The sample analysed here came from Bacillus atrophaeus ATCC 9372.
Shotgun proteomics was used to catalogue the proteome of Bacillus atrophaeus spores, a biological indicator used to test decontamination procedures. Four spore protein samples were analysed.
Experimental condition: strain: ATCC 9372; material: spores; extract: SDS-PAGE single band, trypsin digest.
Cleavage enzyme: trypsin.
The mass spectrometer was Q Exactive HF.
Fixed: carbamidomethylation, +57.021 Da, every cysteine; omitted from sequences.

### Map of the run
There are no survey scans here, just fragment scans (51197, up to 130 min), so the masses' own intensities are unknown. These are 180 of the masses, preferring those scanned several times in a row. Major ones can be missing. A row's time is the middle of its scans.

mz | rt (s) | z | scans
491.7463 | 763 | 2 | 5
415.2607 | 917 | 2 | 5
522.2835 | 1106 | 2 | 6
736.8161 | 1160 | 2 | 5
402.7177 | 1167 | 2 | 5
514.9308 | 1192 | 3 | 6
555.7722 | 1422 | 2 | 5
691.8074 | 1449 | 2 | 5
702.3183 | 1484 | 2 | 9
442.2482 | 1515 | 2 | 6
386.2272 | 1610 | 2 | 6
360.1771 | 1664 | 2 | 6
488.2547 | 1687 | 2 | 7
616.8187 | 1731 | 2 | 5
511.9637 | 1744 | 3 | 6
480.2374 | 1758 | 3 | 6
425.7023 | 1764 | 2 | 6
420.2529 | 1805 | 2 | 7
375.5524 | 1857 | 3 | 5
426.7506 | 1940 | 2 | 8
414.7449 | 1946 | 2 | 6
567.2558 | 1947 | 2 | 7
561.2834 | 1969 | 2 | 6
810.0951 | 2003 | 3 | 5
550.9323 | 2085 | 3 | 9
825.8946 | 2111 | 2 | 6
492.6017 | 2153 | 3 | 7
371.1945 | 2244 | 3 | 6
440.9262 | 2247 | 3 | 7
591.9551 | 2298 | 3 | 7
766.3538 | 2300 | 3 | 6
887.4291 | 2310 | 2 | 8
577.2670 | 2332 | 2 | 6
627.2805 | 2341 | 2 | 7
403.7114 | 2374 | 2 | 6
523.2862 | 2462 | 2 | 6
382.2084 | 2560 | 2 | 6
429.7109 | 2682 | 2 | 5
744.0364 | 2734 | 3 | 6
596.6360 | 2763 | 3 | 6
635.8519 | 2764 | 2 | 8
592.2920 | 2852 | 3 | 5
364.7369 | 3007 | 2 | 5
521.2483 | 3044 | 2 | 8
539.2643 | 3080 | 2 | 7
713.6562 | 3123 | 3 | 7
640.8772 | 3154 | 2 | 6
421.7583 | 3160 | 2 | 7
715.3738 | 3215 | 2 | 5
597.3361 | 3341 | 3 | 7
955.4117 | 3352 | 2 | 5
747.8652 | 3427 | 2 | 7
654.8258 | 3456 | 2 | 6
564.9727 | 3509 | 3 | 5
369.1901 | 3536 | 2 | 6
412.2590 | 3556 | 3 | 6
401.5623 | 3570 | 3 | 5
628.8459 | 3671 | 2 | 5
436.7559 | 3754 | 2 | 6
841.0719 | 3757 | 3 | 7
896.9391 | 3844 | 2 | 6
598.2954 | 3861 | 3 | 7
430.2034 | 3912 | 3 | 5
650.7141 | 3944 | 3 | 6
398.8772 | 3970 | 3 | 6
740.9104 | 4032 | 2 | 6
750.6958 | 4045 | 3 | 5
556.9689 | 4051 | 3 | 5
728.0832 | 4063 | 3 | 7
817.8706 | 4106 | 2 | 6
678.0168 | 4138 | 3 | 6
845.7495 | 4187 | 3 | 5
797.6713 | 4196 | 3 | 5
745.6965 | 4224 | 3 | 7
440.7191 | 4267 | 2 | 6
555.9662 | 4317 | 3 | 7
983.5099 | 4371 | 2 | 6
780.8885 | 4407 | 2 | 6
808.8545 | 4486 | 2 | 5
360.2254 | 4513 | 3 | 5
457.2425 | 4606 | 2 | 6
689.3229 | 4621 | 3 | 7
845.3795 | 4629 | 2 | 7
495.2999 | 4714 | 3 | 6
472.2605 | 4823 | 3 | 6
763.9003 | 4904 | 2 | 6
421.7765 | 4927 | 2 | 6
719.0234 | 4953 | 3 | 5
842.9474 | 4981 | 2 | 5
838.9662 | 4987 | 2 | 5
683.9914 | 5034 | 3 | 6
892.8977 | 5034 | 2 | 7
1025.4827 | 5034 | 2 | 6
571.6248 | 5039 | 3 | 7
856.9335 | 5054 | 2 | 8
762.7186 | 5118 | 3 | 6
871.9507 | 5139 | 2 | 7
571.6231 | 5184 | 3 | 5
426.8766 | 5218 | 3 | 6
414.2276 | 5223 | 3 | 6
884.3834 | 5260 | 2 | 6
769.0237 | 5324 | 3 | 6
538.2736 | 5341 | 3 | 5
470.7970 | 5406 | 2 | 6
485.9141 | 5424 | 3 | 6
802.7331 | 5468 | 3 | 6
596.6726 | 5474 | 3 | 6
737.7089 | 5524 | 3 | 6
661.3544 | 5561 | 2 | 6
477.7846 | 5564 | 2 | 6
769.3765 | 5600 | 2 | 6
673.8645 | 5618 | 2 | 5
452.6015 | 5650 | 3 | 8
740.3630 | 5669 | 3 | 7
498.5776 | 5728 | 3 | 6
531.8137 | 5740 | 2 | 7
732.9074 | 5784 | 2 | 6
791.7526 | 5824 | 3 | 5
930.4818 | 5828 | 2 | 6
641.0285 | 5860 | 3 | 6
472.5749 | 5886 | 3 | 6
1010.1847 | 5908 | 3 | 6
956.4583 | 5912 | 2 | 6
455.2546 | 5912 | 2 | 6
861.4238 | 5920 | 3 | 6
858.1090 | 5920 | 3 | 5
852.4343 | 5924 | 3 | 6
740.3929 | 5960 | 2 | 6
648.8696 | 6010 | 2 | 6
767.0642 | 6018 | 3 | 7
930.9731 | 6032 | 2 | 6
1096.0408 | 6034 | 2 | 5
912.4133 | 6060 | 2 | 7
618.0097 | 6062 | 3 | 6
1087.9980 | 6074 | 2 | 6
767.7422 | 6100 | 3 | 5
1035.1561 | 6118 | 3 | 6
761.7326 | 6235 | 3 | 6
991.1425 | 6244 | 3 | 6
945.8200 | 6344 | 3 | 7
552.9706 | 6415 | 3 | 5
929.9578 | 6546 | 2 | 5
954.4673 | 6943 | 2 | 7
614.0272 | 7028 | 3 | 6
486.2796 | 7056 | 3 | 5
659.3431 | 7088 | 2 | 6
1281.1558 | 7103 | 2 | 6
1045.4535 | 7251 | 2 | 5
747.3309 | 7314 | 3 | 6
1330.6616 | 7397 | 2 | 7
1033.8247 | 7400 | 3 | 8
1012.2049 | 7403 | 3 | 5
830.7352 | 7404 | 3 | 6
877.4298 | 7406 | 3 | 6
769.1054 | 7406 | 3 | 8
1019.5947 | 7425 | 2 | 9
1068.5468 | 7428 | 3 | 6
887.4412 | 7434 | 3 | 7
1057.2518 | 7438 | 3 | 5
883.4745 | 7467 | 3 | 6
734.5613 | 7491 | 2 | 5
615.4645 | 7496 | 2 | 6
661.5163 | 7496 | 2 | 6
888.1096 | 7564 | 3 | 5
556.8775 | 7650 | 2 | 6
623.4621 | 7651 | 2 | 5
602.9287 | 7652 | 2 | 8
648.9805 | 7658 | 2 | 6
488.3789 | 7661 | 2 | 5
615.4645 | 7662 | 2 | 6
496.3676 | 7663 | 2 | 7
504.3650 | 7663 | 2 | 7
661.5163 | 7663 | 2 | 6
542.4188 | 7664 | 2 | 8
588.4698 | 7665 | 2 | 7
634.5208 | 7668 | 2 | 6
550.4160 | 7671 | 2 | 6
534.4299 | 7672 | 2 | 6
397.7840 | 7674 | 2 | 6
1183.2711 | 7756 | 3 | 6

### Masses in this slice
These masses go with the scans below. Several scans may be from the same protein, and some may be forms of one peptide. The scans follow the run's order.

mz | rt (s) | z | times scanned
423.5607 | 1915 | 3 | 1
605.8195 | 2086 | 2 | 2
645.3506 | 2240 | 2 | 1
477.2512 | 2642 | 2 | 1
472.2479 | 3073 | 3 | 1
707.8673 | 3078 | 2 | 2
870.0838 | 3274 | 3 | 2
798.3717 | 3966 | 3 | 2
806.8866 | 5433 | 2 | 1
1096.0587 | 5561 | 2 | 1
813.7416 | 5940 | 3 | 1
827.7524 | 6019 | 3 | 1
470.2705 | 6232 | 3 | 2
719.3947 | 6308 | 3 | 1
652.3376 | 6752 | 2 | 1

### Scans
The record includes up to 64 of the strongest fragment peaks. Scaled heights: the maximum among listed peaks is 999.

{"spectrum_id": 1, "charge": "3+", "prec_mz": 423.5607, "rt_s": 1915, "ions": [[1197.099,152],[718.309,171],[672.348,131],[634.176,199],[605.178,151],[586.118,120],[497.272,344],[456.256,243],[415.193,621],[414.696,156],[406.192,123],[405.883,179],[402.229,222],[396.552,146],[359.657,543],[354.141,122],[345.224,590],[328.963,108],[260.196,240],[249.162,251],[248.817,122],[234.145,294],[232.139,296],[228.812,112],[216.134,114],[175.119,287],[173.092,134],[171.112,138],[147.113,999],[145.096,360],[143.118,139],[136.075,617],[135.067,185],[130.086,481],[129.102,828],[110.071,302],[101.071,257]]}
Marked peaks: -
Sequences that fit: no peptide assigned

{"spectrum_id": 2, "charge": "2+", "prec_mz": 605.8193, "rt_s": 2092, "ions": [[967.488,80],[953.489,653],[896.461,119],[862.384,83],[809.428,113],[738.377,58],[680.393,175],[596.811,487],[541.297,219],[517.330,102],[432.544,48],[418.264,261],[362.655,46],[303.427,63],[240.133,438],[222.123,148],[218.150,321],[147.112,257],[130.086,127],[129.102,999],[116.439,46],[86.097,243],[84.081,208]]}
Marked peaks:
- imm K-NH3, 84.081
- imm L/I, 86.097
- y1-H2O+, 129.102
- y1-NH3+, 130.086
- y1+, 147.112
- y2+, 218.150
- b2-H2O+, 240.133
- y4+, 418.264
- y5+, 517.330
- y10++, 541.297
- precursor-H2O++, 596.811
- y6+, 680.393
- y7+, 809.428
- b8-H2O+, 862.384
- y8+, 896.461
- y9+, 953.489
Sequences that fit:
1. EKGSEYVSIAK - 99%

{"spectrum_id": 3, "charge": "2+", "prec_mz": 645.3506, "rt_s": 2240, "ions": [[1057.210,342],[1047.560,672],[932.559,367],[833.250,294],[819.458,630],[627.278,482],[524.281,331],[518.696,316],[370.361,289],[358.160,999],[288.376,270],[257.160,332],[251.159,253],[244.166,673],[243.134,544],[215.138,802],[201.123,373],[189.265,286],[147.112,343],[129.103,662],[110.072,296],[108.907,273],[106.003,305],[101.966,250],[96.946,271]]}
Marked peaks:
- y1-H2O+, 129.103
- y1+, 147.112
- a2+, 215.138
- b2+, 243.134
- y2-H2O+, 257.160
- b3+, 358.160
- y9++, 524.281
- y7+, 819.458
- y8+, 932.559
- y9+, 1047.560
Sequences that fit:
1. LEDITKESVQK - 90%

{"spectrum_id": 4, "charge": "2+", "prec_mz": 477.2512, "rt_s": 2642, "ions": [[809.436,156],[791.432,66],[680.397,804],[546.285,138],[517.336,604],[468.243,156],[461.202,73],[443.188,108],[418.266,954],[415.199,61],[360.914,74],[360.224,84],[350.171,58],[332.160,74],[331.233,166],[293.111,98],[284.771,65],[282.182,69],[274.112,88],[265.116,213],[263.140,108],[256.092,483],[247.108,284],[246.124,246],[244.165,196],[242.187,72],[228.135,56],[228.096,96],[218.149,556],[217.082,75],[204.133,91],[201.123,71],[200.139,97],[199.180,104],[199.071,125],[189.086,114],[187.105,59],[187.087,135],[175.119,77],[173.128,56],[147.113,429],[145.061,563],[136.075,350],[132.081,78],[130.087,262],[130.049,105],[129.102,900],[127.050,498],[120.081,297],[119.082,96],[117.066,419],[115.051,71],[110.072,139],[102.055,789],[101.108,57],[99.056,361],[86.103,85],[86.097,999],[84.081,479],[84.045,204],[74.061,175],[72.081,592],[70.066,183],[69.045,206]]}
Against scan 2, this peptide measures about 257.14 Da lighter. Shared peaks include scan 2's y1+, y2+, y4+, y5+, y6+ and y7+.
Marked peaks:
- imm V, 72.081
- imm E-H2O, 84.045
- imm K-NH3, 84.081
- imm L/I, 86.097
- imm K, 101.108
- imm E, 102.055
- a2+, 117.066
- b2-H2O+, 127.050
- y1-H2O+, 129.102
- y1-NH3+, 130.087
- imm Y, 136.075
- b2+, 145.061
- y1+, 147.113
- int SE-CO, 189.086
- int SE-H2O, 199.071
- y2-H2O+, 200.139
- y2-NH3+, 201.123
- int SE, 217.082
- y2+, 218.149
- b3-H2O+, 256.092
- int YV, 263.140
- int EY-CO, 265.116
- int EY, 293.111
- y3+, 331.233
- int YVS-H2O, 332.160
- int YVS, 350.171
- y4+, 418.266
- precursor-H2O++, 468.243
- y5+, 517.336
- y6+, 680.397
- y7-H2O+, 791.432
- y7+, 809.436
Sequences that fit:
1. GSEYVSIAK - 99%

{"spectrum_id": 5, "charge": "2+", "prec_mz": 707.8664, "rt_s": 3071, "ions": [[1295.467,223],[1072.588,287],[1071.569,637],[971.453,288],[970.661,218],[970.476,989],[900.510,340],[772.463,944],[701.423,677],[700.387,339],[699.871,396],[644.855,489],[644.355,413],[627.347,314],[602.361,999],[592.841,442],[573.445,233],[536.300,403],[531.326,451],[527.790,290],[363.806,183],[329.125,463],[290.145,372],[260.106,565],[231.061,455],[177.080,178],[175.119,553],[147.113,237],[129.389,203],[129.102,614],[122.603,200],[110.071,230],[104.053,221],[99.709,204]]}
Marked peaks:
- y1+, 175.119
- b2+, 231.061
- y2+, 290.145
- y10-NH3++, 527.790
- y4+, 531.326
- y10++, 536.300
- y11++, 592.841
- y5+, 602.361
- y6+, 701.423
- y7+, 772.463
- y8+, 900.510
- y10+, 1071.569
Sequences that fit:
1. DDLGNQAVALKDR - 99%

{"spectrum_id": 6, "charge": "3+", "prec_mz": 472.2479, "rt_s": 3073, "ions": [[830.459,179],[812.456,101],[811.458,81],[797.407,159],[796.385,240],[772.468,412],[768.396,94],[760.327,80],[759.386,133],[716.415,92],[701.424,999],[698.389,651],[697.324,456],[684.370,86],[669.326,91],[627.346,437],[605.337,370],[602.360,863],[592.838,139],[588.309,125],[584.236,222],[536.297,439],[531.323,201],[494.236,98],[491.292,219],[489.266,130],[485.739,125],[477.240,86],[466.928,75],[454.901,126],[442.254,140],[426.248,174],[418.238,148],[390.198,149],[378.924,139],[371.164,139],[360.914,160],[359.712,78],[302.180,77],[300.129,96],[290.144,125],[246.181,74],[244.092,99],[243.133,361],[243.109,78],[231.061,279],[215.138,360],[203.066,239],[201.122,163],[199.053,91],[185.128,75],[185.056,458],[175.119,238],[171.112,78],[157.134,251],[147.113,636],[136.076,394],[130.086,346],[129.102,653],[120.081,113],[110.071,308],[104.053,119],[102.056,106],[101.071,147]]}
Same neutral mass as scan 5, at another charge and at about the same time. Shared peaks include scan 5's y1+, y2+, y4+, y5+, y6+, y7+, y10++ and y11++.
Marked peaks:
- imm Q, 101.071
- y1+, 175.119
- a2+, 203.066
- b2+, 231.061
- y2+, 290.144
- int GNQ, 300.129
- int GNQA, 371.164
- y3+, 418.238
- y8-NH3++, 442.254
- y4+, 531.323
- y10++, 536.297
- y11++, 592.838
- y5+, 602.360
- y6+, 701.424
- y7+, 772.468
Sequences that fit:
1. DDLGNQAVALKDR - 99%

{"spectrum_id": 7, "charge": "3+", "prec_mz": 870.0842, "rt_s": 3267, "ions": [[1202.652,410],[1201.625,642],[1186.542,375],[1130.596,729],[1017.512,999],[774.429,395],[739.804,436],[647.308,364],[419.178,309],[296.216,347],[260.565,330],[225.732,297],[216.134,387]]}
Marked peaks:
- b2+, 216.134
- b15++, 739.804
- y7+, 774.429
- y9+, 1017.512
- y10+, 1130.596
- y11+, 1201.625
Sequences that fit:
1. SKNTTDTANSDSNAALNELGEEAKK - 90%

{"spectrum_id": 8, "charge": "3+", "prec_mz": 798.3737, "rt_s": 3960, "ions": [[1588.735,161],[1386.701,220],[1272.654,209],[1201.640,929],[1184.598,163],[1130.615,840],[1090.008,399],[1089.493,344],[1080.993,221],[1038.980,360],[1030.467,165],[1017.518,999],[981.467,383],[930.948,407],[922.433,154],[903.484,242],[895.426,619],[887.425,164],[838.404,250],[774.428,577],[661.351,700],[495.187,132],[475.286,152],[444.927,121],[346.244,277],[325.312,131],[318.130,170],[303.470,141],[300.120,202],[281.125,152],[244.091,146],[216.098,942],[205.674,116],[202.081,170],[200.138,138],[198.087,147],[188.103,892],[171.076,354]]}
Against scan 7, this peptide measures about 215.13 Da lighter. Shared peaks include scan 7's y7+, y9+, y10+ and y11+.
Marked peaks:
- a2+, 188.103
- b2-H2O+, 198.087
- int AK, 200.138
- int NS, 202.081
- b2+, 216.098
- int NE, 244.091
- b3-NH3+, 300.120
- int TTD, 318.130
- y3+, 346.244
- y4+, 475.286
- y6+, 661.351
- y7+, 774.428
- y16++, 838.404
- y17++, 895.426
- y8+, 903.484
- y18-NH3++, 922.433
- y18++, 930.948
- y19++, 981.467
- y9+, 1017.518
- y20-NH3++, 1030.467
- y20++, 1038.980
- y21-NH3++, 1080.993
- y21++, 1089.493
- y10+, 1130.615
- y11-NH3+, 1184.598
- y11+, 1201.640
- y13+, 1386.701
Sequences that fit:
1. NTTDTANSDSNAALNELGEEAKK - 99%

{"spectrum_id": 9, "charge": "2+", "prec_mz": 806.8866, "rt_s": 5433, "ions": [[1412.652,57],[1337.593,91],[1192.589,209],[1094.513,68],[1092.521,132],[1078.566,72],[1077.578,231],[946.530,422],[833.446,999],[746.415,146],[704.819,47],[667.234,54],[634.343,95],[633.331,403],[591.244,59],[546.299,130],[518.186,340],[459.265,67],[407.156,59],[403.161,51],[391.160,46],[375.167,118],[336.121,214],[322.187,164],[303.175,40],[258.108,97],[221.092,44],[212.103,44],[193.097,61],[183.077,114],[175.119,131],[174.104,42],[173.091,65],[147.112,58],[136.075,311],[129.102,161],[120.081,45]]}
Marked peaks:
- imm Y, 136.075
- a2+, 173.091
- y1+, 175.119
- b2-H2O+, 183.077
- int GY-CO, 193.097
- int GY, 221.092
- b3+, 258.108
- y2+, 303.175
- int GYD, 336.121
- b4-H2O+, 403.161
- int AGYD, 407.156
- y4+, 459.265
- b5-H2O+, 518.186
- y5+, 546.299
- y6+, 633.331
- b6+, 667.234
- y7+, 746.415
- y8+, 833.446
- y9+, 946.530
- y10+, 1077.578
- y11+, 1192.589
Sequences that fit:
1. EAGYDMISLSSGVQR - 99%

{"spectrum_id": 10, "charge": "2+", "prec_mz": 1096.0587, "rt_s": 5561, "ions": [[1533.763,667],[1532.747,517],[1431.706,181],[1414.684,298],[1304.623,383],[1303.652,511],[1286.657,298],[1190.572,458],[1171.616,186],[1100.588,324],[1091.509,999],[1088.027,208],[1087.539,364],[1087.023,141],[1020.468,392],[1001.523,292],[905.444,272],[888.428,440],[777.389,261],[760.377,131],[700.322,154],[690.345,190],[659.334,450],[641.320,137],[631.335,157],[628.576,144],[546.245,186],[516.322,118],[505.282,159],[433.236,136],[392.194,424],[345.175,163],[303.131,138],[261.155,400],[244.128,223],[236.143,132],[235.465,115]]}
Marked peaks:
- b2+, 244.128
- y2+, 261.155
- b3+, 345.175
- y3+, 392.194
- y4+, 505.282
- b5+, 546.245
- a6+, 631.335
- b6-H2O+, 641.320
- b6+, 659.334
- y6+, 690.345
- b7+, 760.377
- y7+, 777.389
- b8+, 888.428
- y8+, 905.444
- b9+, 1001.523
- y9+, 1020.468
- precursor-H2O++, 1087.023
- precursor-NH3++, 1087.539
- y10+, 1091.509
- b10+, 1100.588
- b11+, 1171.616
- y11+, 1190.572
- b12+, 1286.657
- y12+, 1303.652
- y13-NH3+, 1414.684
- y13+, 1431.706
- y14+, 1532.747
- y14+ isotope, 1533.763
Sequences that fit:
1. DKTSNITQLVADQSGQIMNK - 99%

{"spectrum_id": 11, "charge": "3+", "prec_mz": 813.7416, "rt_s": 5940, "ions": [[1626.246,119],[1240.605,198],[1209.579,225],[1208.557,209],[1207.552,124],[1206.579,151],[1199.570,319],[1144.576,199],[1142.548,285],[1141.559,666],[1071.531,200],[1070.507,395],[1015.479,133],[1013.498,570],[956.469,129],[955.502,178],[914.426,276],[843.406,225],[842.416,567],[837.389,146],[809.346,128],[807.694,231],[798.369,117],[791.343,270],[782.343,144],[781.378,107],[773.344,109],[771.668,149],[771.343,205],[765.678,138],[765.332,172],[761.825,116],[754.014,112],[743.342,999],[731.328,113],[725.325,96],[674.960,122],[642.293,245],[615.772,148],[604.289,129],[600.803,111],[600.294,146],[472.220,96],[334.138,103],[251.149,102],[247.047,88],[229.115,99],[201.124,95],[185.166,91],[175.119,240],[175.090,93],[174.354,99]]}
Marked peaks:
- y1+, 175.119
- int SL, 201.124
- int DL, 229.115
- int LH, 251.149
- int WVAD, 472.220
- b10++, 600.294
- y5+, 642.293
- y6-H2O+, 725.325
- y6+, 743.342
- y7+, 842.416
- b8+, 914.426
- y8+, 955.502
- b9+, 1013.498
- y9+, 1070.507
- y10+, 1141.559
- b10+, 1199.570
- y11+, 1240.605
Sequences that fit:
1. VSLHQGEYVWVADLVTSEHNR - 99%

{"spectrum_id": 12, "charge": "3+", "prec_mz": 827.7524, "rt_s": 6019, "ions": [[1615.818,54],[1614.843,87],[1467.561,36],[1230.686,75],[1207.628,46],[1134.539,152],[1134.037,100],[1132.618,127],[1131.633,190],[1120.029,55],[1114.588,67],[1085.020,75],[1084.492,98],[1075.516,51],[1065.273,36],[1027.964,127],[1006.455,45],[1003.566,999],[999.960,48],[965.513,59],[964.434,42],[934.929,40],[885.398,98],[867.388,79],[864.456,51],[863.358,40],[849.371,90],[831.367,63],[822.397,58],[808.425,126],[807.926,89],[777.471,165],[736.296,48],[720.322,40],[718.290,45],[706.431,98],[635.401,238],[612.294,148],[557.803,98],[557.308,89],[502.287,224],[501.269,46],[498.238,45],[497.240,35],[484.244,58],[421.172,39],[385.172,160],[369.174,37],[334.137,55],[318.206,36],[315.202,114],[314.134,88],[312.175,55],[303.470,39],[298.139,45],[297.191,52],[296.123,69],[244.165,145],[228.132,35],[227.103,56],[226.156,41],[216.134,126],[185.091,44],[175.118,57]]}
Marked peaks:
- y1+, 175.118
- int PS, 185.091
- int PE, 227.103
- int VQ, 228.132
- int PSE-H2O, 296.123
- int PEA, 298.139
- y2+, 312.175
- int PSE, 314.134
- y5++, 318.206
- b3+, 334.137
- int PEAA, 369.174
- int PSEA, 385.172
- b4+, 421.172
- y9++, 502.287
- y10-H2O++, 557.308
- y10-NH3++, 557.803
- int PSEAVQ, 612.294
- y5+, 635.401
- y6+, 706.431
- b7-H2O+, 736.296
- y7+, 777.471
- y15++, 807.926
- y15++ isotope, 808.425
- b8-H2O+, 849.371
- y16++, 864.456
- b8+, 867.388
- b9+, 964.434
- y18++, 965.513
- y9+, 1003.566
- y10-NH3+, 1114.588
- y10+, 1131.633
- y11+, 1230.686
- y15+, 1614.843
Sequences that fit:
1. FGESMTTLPSEAVQPEAAPILHR - 99%

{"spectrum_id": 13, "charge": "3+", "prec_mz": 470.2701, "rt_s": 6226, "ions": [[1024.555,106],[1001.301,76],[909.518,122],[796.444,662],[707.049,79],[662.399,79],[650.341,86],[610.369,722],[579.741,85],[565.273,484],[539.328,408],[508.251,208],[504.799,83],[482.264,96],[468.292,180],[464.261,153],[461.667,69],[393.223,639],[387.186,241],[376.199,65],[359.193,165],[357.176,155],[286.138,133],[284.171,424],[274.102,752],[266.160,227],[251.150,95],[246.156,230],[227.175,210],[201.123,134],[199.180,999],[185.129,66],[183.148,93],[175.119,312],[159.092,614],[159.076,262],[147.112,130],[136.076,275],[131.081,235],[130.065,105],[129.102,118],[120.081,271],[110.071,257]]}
Marked peaks:
- imm H, 110.071
- y1-H2O+, 129.102
- int SA-CO, 131.081
- y1+, 147.112
- int SA, 159.076
- imm W, 159.092
- int AL, 185.129
- a2+, 199.180
- int LS, 201.123
- b2+, 227.175
- int LH, 251.150
- y2-H2O+, 266.160
- int SAD, 274.102
- y2+, 284.171
- int LSAD, 387.186
- int AALH, 393.223
- precursor-H2O+++, 464.261
- y4+, 468.292
- b5-H2O+, 482.264
- y5+, 539.328
- y6+, 610.369
- y7+, 796.444
- y9+, 1024.555
Sequences that fit:
1. LLSADLWAAALHK - 99%

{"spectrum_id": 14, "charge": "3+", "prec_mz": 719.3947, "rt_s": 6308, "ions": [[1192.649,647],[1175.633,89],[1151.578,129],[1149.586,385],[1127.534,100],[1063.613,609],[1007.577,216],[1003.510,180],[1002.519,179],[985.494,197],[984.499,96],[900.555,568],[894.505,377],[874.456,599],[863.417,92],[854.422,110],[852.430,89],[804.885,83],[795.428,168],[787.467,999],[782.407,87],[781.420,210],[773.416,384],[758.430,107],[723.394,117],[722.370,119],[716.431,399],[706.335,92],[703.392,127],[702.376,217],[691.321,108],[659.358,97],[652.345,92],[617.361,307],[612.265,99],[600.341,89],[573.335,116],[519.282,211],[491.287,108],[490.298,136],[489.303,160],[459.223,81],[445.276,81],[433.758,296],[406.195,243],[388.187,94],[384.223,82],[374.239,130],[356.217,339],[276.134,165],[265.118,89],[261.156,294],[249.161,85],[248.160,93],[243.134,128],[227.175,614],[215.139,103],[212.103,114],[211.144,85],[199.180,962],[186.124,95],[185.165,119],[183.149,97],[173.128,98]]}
Marked peaks:
- y2-H2O+, 186.124
- y3+, 261.156
- y4+, 374.239
- y5+, 445.276
- y6+, 573.335
- y7+, 702.376
- y8+, 773.416
- b7+, 781.420
- y9+, 874.456
- b8+, 894.505
- y10-H2O+, 984.499
- y10-NH3+, 985.494
- y10+, 1002.519
- b9+, 1007.577
- y11+, 1149.586
Sequences that fit:
1. VPNKENVLIFQTAEQALGGK - 99%

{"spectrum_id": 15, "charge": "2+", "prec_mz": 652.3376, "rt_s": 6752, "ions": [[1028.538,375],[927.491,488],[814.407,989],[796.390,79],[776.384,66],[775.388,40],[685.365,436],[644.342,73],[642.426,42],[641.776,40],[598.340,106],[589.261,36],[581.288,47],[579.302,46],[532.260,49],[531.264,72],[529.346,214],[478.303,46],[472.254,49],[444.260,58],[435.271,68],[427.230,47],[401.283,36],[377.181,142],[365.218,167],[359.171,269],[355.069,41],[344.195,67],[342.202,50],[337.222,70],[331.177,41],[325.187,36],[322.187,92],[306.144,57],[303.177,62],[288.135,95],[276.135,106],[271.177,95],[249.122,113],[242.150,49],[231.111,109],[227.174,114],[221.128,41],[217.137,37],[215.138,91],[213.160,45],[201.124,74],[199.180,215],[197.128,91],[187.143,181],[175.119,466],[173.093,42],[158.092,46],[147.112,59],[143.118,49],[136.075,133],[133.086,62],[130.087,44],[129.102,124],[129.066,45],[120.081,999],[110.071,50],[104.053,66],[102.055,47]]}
Marked peaks:
- imm E, 102.055
- imm F, 120.081
- b2+, 129.066
- imm Y, 136.075
- y1-NH3+, 158.092
- y1+, 175.119
- int TI-CO, 187.143
- int TI-H2O, 197.128
- int TI, 215.138
- int FT-CO, 221.128
- int FT-H2O, 231.111
- int FT, 249.122
- b3+, 276.135
- int GFT-H2O, 288.135
- int GFT, 306.144
- y2+, 322.187
- b4-H2O+, 359.171
- b4+, 377.181
- y3+, 435.271
- b5-H2O+, 472.254
- y9-H2O++, 579.302
- y5+, 685.365
- y6-H2O+, 796.390
- y6+, 814.407
- y7+, 927.491
- y8+, 1028.538
Sequences that fit:
1. AGFTIESYLFR - 99%

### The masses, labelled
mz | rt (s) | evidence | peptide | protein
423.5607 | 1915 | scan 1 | unknown | -
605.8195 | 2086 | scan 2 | EKGSEYVSIAK | YtxH domain-containing protein (A0ABM5M045)
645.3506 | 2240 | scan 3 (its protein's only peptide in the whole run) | LEDITKESVQK | bioD (rests on one peptide)
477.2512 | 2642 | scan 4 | GSEYVSIAK | YtxH domain-containing protein (A0ABM5M045)
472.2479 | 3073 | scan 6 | DDLGNQAVALKDR | YtxH domain-containing protein (A0ABM5M045)
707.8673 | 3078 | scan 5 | DDLGNQAVALKDR | YtxH domain-containing protein (A0ABM5M045)
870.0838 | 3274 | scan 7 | SKNTTDTANSDSNAALNELGEEAKK | YtxH domain-containing protein (A0ABM5M045)
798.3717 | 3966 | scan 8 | NTTDTANSDSNAALNELGEEAKK | YtxH domain-containing protein (A0ABM5M045)
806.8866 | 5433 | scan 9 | EAGYDMISLSSGVQR | Acetyltransferase (A0ABN3Z633)
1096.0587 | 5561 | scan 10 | DKTSNITQLVADQSGQIMNK | YtxH domain-containing protein (A0ABM5M045)
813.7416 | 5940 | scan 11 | VSLHQGEYVWVADLVTSEHNR | Acetyltransferase (A0ABN3Z633)
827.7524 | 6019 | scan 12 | FGESMTTLPSEAVQPEAAPILHR | Hydrolase (A0ABM5LZZ7)
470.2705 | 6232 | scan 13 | LLSADLWAAALHK | Hydrolase (A0ABM5LZZ7)
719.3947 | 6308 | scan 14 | VPNKENVLIFQTAEQALGGK | AdaA (A0ABM5M378)
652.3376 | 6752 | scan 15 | AGFTIESYLFR | Acetyltransferase (A0ABN3Z633)

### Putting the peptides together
- Scans 2, 4, 5, 6, 7, 8 and 10: 6 peptides of YtxH domain-containing protein (BATR1942_12695, A0ABM5M045). These scans cover residues 39-51, 61-91 and 99-123 of its 155 residues.
- Scans 9, 11 and 15: 3 peptides of Acetyltransferase (BATR1942_02345, A0ABN3Z633). These scans cover residues 66-86, 104-118 and 129-139 of its 142 residues.
- Scans 12 and 13: 2 peptides of Hydrolase (BATR1942_11890, A0ABM5LZZ7). These scans cover residues 220-242 and 280-292 of its 334 residues.